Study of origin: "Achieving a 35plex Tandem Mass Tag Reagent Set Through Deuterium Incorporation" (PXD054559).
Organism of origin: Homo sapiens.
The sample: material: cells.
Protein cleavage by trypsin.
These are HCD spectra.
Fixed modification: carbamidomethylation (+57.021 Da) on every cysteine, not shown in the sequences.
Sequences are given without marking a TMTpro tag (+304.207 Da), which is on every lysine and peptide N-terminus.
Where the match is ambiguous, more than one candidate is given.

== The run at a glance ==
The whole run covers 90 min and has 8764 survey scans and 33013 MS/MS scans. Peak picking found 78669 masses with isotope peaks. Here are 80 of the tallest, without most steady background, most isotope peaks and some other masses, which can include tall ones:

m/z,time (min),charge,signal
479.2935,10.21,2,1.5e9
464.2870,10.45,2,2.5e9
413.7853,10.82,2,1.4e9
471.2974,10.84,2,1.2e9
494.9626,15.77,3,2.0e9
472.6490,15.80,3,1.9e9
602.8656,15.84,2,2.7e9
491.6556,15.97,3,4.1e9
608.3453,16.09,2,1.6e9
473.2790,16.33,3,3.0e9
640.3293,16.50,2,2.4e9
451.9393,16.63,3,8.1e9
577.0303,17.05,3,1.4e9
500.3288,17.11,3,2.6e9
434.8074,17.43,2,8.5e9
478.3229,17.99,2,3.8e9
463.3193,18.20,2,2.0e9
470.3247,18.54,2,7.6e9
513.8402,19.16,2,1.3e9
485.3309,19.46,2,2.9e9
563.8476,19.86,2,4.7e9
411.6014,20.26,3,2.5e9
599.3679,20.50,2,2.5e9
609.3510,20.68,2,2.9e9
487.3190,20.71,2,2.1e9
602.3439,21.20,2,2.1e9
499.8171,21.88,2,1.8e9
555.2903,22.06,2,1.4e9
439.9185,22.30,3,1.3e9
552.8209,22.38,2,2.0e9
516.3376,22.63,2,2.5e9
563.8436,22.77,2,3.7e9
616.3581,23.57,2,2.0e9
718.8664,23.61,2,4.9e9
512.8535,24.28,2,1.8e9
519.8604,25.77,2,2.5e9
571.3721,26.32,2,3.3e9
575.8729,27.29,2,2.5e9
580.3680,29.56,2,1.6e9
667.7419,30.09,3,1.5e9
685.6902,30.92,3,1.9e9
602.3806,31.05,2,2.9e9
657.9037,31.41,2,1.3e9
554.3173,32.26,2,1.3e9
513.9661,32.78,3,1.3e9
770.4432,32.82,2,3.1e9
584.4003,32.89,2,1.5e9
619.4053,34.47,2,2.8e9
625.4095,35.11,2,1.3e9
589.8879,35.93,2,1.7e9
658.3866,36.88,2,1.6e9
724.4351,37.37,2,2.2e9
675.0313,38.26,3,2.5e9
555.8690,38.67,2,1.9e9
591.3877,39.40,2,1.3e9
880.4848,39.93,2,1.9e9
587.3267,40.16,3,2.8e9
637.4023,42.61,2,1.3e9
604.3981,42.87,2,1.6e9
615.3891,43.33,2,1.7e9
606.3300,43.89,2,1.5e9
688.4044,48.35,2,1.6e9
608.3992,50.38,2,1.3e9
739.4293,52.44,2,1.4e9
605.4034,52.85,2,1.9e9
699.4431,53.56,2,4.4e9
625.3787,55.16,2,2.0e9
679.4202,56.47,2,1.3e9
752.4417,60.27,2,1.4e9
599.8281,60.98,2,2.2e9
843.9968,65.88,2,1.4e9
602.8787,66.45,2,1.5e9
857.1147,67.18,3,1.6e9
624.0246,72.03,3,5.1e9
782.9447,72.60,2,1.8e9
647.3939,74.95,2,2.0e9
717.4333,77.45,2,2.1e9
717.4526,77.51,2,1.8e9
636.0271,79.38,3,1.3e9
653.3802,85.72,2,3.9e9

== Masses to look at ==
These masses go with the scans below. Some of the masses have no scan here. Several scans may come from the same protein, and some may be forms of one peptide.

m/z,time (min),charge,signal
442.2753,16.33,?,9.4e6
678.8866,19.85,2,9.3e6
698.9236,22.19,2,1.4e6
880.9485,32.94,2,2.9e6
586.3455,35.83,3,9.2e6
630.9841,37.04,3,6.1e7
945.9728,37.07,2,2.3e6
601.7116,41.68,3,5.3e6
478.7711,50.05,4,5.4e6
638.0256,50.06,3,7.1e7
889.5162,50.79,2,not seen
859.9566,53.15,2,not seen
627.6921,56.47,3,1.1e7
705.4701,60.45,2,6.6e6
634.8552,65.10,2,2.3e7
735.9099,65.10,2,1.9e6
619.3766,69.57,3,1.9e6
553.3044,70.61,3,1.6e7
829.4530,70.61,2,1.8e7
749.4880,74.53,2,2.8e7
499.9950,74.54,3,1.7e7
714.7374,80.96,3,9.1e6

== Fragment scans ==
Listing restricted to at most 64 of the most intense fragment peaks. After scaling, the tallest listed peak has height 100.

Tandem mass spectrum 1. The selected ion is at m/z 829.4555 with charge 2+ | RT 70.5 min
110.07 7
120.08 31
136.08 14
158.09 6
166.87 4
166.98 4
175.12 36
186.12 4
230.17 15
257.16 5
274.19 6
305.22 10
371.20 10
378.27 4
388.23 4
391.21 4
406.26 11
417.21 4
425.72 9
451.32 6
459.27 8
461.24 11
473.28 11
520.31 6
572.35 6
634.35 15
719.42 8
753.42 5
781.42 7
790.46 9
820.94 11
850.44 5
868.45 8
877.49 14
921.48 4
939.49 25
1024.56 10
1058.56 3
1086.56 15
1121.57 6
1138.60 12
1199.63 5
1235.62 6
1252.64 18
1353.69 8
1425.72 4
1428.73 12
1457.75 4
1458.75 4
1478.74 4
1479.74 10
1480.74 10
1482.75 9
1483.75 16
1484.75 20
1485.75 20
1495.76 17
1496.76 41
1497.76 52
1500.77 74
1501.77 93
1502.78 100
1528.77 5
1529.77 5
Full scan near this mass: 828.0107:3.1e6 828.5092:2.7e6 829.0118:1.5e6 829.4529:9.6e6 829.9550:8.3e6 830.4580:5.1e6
Candidates:
#1 TNNFSAFLANVR, 0.99
Matched peaks:
120.08,immonium F
158.09,y(1)-NH3
175.12,y(1)
257.16,y(2)-NH3
274.19,y(2)
305.22,tag ion
371.20,y(3)-NH3
378.27,a(1)
388.23,y(3)
406.26,b(1)
459.27,y(4)
520.31,b(2)
572.35,y(5)
634.35,b(3)
719.42,y(6)
753.42,a(4)
781.42,b(4)
790.46,y(7)
820.94,precursor-NH3^2
850.44,b(5)-H2O
868.45,b(5)
877.49,y(8)
921.48,b(6)-H2O
939.49,b(6)
1024.56,y(9)
1058.56,a(7)
1086.56,b(7)
1121.57,y(10)-NH3
1138.60,y(10)
1199.63,b(8)
1235.62,y(11)-NH3
1252.64,y(11)

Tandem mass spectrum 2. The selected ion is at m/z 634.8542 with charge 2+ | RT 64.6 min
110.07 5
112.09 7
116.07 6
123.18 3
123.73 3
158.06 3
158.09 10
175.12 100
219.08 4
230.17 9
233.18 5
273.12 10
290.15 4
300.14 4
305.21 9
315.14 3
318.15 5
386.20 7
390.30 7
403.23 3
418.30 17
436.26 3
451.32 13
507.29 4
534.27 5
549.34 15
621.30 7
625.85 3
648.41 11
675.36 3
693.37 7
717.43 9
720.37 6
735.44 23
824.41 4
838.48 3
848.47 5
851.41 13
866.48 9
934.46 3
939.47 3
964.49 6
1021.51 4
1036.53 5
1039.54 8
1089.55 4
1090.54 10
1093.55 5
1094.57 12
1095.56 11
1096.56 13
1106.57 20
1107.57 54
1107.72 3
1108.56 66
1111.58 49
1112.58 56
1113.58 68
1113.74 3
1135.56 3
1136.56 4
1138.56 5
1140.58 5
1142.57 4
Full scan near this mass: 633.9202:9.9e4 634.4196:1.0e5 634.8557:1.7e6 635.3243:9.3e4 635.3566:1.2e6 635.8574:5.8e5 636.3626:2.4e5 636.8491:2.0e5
Candidates:
#1 LMVSMLDR, 0.99
Matched peaks:
112.09,immonium R-NH3
158.09,y(1)-NH3
175.12,y(1)
273.12,y(2)-NH3
290.15,y(2)
300.14,internal-MVS-H2O
305.21,tag ion
318.15,internal-MVS
386.20,y(3)-NH3
390.30,a(1)
403.23,y(3)
418.30,b(1)
534.27,y(4)
549.34,b(2)
621.30,y(5)
625.85,precursor-H2O^2
648.41,b(3)
717.43,b(4)-H2O
720.37,y(6)
735.44,b(4)
838.48,a(5)
848.47,b(5)-H2O
851.41,y(7)
866.48,b(5)

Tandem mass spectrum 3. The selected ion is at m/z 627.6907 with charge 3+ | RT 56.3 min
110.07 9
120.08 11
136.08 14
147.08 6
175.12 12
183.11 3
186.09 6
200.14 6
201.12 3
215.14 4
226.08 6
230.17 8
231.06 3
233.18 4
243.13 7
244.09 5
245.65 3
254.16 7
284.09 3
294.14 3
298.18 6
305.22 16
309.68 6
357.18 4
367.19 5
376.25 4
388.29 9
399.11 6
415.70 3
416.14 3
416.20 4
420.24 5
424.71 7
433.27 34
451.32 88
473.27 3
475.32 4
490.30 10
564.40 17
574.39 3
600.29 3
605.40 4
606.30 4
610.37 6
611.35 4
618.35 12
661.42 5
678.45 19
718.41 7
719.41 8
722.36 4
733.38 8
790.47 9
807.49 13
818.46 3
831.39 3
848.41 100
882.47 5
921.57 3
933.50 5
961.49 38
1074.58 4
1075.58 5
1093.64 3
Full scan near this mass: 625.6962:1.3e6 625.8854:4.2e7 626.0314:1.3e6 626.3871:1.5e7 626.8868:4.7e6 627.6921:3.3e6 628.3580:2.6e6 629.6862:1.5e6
Candidates:
#1 QGQDDLLENIK, 0.99
Matched peaks:
186.09,internal-GQ
215.14,internal-LE-CO
231.06,internal-DD
243.13,internal-LE
244.09,internal-QD
305.22,tag ion
357.18,internal-LEN
416.14,internal-GQDD
433.27,b(1)
451.32,y(1)
473.27,b(2)-NH3
490.30,b(2)
564.40,y(2)
618.35,b(3)
661.42,y(3)-NH3
678.45,y(3)
733.38,b(4)
790.47,y(4)-NH3
807.49,y(4)
831.39,b(5)-NH3
848.41,b(5)
933.50,a(6)
961.49,b(6)
1074.58,b(7)

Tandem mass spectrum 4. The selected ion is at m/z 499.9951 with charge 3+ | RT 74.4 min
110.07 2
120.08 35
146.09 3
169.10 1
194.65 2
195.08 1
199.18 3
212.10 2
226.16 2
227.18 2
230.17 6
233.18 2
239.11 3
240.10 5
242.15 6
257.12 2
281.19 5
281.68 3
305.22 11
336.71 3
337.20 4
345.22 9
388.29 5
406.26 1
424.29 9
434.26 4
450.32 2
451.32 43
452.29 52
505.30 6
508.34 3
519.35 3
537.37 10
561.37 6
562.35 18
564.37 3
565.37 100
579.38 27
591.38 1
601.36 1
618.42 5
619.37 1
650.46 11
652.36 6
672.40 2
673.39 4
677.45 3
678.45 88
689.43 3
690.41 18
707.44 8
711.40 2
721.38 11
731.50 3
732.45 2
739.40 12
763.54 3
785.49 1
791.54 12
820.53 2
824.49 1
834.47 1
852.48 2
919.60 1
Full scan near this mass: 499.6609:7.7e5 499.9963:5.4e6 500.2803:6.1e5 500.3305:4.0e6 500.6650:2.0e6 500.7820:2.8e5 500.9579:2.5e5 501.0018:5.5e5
Candidates:
#1 FLLLQQK, 0.99
Matched peaks:
120.08,immonium F
199.18,internal-LL-CO
226.16,y(1)^2
227.18,internal-LL
242.15,internal-LQ
257.12,internal-QQ
281.68,y(2)-NH3^2
305.22,tag ion
424.29,a(1)
451.32,y(1)
452.29,b(1)
537.37,a(2)
561.37,y(2)-H2O
562.35,y(2)-NH3
565.37,b(2)
579.38,y(2)
650.46,a(3)
678.45,b(3)
689.43,y(3)-H2O
690.41,y(3)-NH3
707.44,y(3)
763.54,a(4)
791.54,b(4)
820.53,y(4)
919.60,b(5)

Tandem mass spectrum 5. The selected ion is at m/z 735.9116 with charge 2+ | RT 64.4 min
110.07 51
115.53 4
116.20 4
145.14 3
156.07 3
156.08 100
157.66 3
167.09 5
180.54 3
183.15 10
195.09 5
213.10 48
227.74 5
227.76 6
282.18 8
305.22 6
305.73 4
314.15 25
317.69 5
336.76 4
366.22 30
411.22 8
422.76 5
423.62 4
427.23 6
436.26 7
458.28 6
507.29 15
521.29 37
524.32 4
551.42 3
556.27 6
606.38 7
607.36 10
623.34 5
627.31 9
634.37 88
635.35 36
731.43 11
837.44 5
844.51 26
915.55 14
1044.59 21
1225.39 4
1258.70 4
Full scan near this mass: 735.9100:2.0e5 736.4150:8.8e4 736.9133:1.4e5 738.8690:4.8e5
Candidates:
#1 SELPIAELTGH, 0.99
Matched peaks:
110.07,immonium H
156.08,y(1)
195.09,y(2)-H2O
213.10,y(2)
282.18,internal-PIA
305.22,tag ion
314.15,y(3)
411.22,internal-PIAE
427.23,y(4)
521.29,b(2)
556.27,y(5)
606.38,a(3)
627.31,y(6)
634.37,b(3)
731.43,b(4)
837.44,y(8)
844.51,b(5)
915.55,b(6)
1044.59,b(7)

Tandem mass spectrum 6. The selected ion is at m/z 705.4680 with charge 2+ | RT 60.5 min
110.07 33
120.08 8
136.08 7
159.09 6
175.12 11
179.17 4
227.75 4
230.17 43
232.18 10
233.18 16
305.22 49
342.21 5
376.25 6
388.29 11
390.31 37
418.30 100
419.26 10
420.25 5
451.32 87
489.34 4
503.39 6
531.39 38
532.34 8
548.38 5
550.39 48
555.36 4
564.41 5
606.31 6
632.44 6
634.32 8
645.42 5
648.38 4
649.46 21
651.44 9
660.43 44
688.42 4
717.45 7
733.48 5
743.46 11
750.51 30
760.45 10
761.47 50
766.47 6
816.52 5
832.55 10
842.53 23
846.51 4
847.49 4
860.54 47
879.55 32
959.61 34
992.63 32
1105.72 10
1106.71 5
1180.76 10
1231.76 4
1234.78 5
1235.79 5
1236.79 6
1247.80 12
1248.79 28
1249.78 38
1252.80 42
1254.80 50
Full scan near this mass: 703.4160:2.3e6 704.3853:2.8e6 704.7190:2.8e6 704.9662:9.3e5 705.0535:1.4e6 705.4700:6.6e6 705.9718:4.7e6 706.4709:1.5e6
Candidates:
#1 LIETVVK, 0.99
Matched peaks:
305.22,tag ion
390.31,a(1)
418.30,b(1)
451.32,y(1)
503.39,a(2)
531.39,b(2)
550.39,y(2)
632.44,a(3)
649.46,y(3)
660.43,b(3)
733.48,y(4)-NH3
743.46,b(4)-H2O
750.51,y(4)
761.47,b(4)
832.55,a(5)
842.53,b(5)-H2O
860.54,b(5)
879.55,y(5)
959.61,b(6)
992.63,y(6)

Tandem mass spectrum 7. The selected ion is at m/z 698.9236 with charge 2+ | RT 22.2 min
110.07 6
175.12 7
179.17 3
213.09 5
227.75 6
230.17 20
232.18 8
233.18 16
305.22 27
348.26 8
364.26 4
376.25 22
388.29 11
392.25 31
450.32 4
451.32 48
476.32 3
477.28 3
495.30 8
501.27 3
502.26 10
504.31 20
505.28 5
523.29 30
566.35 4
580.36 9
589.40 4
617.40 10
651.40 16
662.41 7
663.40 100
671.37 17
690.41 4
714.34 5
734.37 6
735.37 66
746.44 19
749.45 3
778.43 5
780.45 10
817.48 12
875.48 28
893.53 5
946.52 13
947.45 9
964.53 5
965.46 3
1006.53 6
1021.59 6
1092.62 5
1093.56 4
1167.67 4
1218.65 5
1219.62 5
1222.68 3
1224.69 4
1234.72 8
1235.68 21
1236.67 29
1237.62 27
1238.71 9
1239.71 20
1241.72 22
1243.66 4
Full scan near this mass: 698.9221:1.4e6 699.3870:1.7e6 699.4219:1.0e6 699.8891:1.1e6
Candidates:
#1 AQLEAEK, 0.90
Matched peaks:
305.22,tag ion
348.26,a(1)
376.25,b(1)
451.32,y(1)
476.32,a(2)
504.31,b(2)
580.36,y(2)
589.40,a(3)
617.40,b(3)
651.40,y(3)
690.41,precursor-NH3^2
746.44,b(4)
780.45,y(4)
817.48,b(5)
893.53,y(5)
946.52,b(6)
1021.59,y(6)

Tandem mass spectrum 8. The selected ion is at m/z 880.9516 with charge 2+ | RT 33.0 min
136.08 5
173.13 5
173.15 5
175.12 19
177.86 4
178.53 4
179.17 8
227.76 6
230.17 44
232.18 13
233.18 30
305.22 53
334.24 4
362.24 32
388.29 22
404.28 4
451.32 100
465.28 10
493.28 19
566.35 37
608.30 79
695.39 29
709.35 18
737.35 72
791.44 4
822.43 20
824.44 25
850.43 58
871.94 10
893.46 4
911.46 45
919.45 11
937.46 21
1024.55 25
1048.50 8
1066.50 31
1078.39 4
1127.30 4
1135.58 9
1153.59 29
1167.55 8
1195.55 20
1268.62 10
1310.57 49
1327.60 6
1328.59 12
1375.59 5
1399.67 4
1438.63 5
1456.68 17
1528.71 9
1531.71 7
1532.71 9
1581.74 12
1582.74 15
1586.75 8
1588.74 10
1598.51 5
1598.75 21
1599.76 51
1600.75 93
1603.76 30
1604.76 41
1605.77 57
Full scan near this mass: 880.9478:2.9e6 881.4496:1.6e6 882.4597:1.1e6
Candidates:
#1 GMDELSEEDK, 0.99
Matched peaks:
305.22,tag ion
334.24,a(1)
362.24,b(1)
451.32,y(1)
465.28,a(2)
493.28,b(2)
566.35,y(2)
608.30,b(3)
695.39,y(3)
709.35,a(4)
737.35,b(4)
822.43,a(5)
824.44,y(4)
850.43,b(5)
871.94,precursor-H2O^2
911.46,y(5)
919.45,b(6)-H2O
937.46,b(6)
1024.55,y(6)
1048.50,b(7)-H2O
1066.50,b(7)
1135.58,y(7)-H2O
1153.59,y(7)
1167.55,a(8)
1195.55,b(8)
1268.62,y(8)
1310.57,b(9)
1399.67,y(9)

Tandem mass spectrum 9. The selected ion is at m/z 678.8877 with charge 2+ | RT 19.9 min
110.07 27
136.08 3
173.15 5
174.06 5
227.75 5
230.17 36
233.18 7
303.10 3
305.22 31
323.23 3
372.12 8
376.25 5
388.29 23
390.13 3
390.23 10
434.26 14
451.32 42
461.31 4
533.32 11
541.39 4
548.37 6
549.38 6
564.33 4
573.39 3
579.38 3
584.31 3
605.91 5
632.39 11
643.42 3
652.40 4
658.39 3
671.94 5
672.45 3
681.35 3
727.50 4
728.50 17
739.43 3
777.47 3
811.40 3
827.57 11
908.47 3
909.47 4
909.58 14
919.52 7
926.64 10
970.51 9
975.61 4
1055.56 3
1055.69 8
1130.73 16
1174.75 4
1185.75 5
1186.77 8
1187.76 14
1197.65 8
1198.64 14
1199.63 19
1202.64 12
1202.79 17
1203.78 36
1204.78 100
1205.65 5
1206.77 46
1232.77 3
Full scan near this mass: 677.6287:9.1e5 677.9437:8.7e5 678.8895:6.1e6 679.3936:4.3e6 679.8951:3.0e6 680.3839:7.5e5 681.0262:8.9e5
Candidates: not identified

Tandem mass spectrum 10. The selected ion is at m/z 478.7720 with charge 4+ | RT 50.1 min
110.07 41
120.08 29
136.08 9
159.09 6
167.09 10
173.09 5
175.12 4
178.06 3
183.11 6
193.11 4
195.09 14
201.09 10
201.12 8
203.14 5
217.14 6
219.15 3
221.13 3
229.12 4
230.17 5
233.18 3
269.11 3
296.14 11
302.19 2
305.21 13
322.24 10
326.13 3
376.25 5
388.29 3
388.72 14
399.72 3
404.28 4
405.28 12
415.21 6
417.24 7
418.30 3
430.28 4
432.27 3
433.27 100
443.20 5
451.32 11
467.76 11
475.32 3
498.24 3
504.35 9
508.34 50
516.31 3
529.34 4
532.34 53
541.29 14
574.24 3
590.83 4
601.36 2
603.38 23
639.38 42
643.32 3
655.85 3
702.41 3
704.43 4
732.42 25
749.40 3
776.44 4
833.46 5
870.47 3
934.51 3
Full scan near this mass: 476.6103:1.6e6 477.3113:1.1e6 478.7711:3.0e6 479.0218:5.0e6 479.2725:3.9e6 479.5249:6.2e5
Candidates:
#1 QVAEVFTGHMGK, 0.99
Matched peaks:
110.07,immonium H
120.08,immonium F
167.09,internal-GH-CO
173.09,internal-AE-CO
195.09,internal-GH
201.09,internal-AE
201.12,internal-EV-CO
229.12,internal-EV
269.11,internal-HM
296.14,internal-TGH
305.21,tag ion
326.13,internal-GHM
388.72,y(4)^2
405.28,a(1)
417.24,y(5)^2
433.27,b(1)
443.20,internal-FTGH
451.32,y(1)
467.76,y(6)^2
504.35,a(2)
508.34,y(2)
532.34,b(2)
541.29,y(7)^2
590.83,y(8)^2
603.38,b(3)
639.38,y(3)
704.43,a(4)
732.42,b(4)
776.44,y(4)
833.46,y(5)
934.51,y(6)

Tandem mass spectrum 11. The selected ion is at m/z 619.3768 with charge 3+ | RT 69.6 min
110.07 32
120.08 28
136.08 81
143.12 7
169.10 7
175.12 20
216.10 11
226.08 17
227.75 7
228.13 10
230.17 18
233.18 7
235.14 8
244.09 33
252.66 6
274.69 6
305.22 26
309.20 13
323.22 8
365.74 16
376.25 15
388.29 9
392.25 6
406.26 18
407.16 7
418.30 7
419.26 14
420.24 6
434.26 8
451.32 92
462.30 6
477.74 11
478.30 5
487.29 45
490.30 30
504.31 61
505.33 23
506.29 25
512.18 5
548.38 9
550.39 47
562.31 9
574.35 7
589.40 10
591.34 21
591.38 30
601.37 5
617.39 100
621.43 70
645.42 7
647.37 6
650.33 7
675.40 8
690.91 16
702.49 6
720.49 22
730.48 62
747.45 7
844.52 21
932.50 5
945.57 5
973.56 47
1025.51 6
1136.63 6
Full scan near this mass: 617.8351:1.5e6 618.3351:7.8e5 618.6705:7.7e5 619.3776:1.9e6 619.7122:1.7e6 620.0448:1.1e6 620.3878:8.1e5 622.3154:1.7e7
Candidates:
#1 AQLLNEYVAVK, 0.99
Matched peaks:
136.08,immonium Y
216.10,internal-NE-CO
226.08,internal-NE-H2O
228.13,internal-LN
244.09,internal-NE
305.22,tag ion
376.25,b(1)
407.16,internal-NEY
451.32,y(1)
487.29,b(2)-NH3
504.31,b(2)
550.39,y(2)
589.40,a(3)
617.39,b(3)
621.43,y(3)
702.49,y(4)-H2O
720.49,y(4)
730.48,b(4)
844.52,b(5)
945.57,a(6)
973.56,b(6)
1136.63,b(7)

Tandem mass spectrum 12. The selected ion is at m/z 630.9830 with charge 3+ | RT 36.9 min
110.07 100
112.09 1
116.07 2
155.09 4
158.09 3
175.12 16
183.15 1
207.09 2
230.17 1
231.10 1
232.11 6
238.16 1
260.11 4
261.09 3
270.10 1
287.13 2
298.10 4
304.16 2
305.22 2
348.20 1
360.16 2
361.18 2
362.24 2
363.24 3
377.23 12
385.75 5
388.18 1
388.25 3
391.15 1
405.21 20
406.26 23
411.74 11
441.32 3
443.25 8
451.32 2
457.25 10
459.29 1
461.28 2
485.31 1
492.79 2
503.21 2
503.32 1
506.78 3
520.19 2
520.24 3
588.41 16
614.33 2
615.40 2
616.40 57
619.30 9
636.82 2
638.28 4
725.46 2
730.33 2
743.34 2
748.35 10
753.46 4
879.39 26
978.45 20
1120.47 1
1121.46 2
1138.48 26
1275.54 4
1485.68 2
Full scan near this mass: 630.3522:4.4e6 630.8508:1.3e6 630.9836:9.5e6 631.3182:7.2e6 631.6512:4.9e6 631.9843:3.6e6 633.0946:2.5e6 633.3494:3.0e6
Candidates:
#1 TPLHCVMEVDTER, 0.99
Matched peaks:
110.07,immonium H
112.09,immonium R-NH3
158.09,y(1)-NH3
175.12,y(1)
231.10,internal-TE
232.11,internal-CV-CO
260.11,internal-CV
261.09,internal-ME
270.10,internal-HC-CO
287.13,y(2)-NH3
298.10,internal-HC
304.16,y(2)
305.22,tag ion
348.20,internal-PLH
360.16,internal-VME
377.23,b(4)^2
388.18,y(3)-NH3
391.15,internal-CVM
405.21,y(3)
406.26,b(1)
457.25,b(5)^2
485.31,b(2)-H2O
503.21,y(4)-NH3
503.32,b(2)
506.78,b(6)^2
520.19,internal-CVME
520.24,y(4)
588.41,a(3)
616.40,b(3)
619.30,y(5)
636.82,b(8)^2
638.28,y(10)^2
725.46,a(4)
730.33,y(6)-H2O
743.34,y(12)^2
748.35,y(6)
753.46,b(4)
879.39,y(7)
978.45,y(8)
1120.47,y(9)-H2O
1121.46,y(9)-NH3
1138.48,y(9)
1275.54,y(10)
1485.68,y(12)

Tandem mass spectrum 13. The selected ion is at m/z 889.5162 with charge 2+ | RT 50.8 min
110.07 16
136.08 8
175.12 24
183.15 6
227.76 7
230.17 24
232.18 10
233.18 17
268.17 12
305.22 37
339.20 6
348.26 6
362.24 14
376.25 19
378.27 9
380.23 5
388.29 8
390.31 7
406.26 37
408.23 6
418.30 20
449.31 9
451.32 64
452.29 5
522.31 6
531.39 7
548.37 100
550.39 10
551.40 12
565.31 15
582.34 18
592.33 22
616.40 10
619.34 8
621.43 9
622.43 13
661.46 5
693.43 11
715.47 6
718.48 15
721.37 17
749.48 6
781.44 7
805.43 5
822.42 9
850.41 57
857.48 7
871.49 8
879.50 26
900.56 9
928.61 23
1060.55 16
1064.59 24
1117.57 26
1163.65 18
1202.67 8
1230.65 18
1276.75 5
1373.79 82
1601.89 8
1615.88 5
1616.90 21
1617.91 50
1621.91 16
Candidates:
#1 ATDEEPLGLPK, 0.99
Matched peaks:
268.17,internal-PLG
305.22,tag ion
348.26,a(1)
376.25,b(1)
449.31,a(2)
451.32,y(1)
548.37,y(2)
592.33,b(3)
661.46,y(3)
718.48,y(4)
721.37,b(4)
822.42,a(5)
850.41,b(5)
928.61,y(6)
1060.55,b(7)
1117.57,b(8)
1202.67,a(9)
1230.65,b(9)

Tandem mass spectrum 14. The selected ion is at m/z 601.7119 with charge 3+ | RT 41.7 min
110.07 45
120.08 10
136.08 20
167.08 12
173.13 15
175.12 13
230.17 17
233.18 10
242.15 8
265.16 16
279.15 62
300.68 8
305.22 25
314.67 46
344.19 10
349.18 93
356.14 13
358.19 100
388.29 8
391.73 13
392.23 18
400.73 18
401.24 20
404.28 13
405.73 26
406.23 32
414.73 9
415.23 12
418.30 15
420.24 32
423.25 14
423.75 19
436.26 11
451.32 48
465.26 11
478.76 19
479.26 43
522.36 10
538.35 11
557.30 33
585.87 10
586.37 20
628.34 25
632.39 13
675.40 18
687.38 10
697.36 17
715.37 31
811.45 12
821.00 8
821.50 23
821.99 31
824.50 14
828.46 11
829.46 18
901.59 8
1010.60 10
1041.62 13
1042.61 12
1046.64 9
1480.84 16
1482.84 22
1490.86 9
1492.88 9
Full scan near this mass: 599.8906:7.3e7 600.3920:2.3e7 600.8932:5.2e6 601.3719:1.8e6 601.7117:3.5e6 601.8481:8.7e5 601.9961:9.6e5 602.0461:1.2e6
Candidates:
#1 LVDNRPPALAK via the M+1 peak, 0.50
#2 VDLEKSAK via the M+1 peak, 0.10
#3 other, 0.40
More than one sequence is compatible with the scan.
Matched peaks, taking the likeliest candidate:
305.22,tag ion
418.30,b(1)
451.32,y(1)
522.36,y(2)
585.87,y(8)^2
586.37,y(8)^2 M+1
632.39,b(3)

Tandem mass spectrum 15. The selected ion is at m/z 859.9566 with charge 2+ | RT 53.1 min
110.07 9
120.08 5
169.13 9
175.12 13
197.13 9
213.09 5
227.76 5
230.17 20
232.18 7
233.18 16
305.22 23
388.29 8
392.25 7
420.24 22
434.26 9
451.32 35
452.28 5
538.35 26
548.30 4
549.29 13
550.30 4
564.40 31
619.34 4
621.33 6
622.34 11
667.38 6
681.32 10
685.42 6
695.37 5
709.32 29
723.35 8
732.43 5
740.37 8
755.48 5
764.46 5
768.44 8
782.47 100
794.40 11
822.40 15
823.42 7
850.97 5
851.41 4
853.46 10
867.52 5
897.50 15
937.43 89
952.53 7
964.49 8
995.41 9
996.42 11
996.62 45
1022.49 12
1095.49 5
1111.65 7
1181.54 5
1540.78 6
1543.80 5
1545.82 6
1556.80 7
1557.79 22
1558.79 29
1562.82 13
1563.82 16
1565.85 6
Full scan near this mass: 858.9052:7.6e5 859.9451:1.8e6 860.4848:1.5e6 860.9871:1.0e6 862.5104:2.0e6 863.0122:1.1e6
Candidates:
#1 DECIDPFSK, 0.90
Matched peaks:
120.08,immonium F
213.09,internal-DP
305.22,tag ion
392.25,a(1)
420.24,b(1)
451.32,y(1)
538.35,y(2)
549.29,b(2)
681.32,a(3)
685.42,y(3)
709.32,b(3)
764.46,y(4)-H2O
782.47,y(4)
794.40,a(4)
822.40,b(4)
897.50,y(5)
937.43,b(5)
1181.54,b(7)

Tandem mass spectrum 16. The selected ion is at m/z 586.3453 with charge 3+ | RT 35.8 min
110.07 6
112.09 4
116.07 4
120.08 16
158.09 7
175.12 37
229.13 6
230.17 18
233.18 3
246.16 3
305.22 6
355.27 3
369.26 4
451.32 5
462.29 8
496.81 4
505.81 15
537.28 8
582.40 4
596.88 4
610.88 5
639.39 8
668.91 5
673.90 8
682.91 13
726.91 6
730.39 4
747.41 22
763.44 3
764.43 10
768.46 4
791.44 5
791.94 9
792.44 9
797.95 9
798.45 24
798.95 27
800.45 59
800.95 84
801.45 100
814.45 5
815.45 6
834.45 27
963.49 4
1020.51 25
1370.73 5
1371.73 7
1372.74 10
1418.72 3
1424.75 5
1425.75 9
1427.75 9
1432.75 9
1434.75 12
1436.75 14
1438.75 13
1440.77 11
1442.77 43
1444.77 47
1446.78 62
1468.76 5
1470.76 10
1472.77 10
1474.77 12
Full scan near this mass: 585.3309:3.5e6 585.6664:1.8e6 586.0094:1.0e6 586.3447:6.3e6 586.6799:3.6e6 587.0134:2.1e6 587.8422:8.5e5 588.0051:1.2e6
Candidates:
#1 KGESPLGSFAR, 0.99
Matched peaks:
112.09,immonium R-NH3
120.08,immonium F
158.09,y(1)-NH3
175.12,y(1)
229.13,y(2)-NH3
246.16,y(2)
305.22,tag ion
369.26,b(1)^2
462.29,b(3)^2
496.81,b(4)-H2O^2
505.81,b(4)^2
537.28,y(5)
610.88,b(6)^2
639.39,b(7)^2
673.90,b(8)-H2O^2
682.91,b(8)^2
730.39,y(7)-NH3
747.41,y(7)
834.45,y(8)
963.49,y(9)
1020.51,y(10)

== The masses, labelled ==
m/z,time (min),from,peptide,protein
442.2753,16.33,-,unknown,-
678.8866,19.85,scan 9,unknown,-
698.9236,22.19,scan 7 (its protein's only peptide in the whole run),AQLEAEK,CROCC (or a close relative) (rests on one peptide)
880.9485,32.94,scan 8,GMDELSEEDK,ATP5F1B
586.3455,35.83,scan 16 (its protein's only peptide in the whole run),KGESPLGSFAR,ANKRD26 (rests on one peptide)
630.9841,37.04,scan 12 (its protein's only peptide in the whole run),TPLHCVMEVDTER,ABCF2 (rests on one peptide)
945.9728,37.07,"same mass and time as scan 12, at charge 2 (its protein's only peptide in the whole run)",TPLHCVMEVDTER,ABCF2 (rests on one peptide)
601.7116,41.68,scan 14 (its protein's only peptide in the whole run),LVDNRPPALAK via the M+1 peak (uncertain),"TMEM131, if the peptide is right (rests on one peptide)"
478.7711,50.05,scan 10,QVAEVFTGHMGK,ATP5F1B
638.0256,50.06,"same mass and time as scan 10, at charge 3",QVAEVFTGHMGK,ATP5F1B
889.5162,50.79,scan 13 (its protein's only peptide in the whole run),ATDEEPLGLPK,RTN4R (rests on one peptide)
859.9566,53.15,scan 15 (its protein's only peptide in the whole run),DECIDPFSK,CTDP1 (rests on one peptide)
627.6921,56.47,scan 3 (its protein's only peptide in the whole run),QGQDDLLENIK,HSF2 (rests on one peptide)
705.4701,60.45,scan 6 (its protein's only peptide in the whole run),LIETVVK,EXOC6 (rests on one peptide)
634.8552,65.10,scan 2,LMVSMLDR,SRI
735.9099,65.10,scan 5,SELPIAELTGH,WDR26
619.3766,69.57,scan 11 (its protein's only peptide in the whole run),AQLLNEYVAVK,ACVR2A (rests on one peptide)
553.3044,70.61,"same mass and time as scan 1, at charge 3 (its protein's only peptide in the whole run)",TNNFSAFLANVR,SPC25 (rests on one peptide)
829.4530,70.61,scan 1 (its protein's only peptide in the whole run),TNNFSAFLANVR,SPC25 (rests on one peptide)
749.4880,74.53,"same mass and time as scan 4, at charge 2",FLLLQQK,WDR26
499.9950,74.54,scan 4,FLLLQQK,WDR26
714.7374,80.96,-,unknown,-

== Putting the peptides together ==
- Scans 4 and 5: 2 peptides of WD repeat-containing protein 26 (WDR26, Q9H7D7). These scans cover residues 213-219 and 602-612 of its 661 residues.
- Scans 8 and 10: 2 peptides of ATP synthase F(1) complex subunit beta, mitochondrial (ATP5F1B, P06576). These scans cover residues 442-451 and 469-480 of its 529 residues.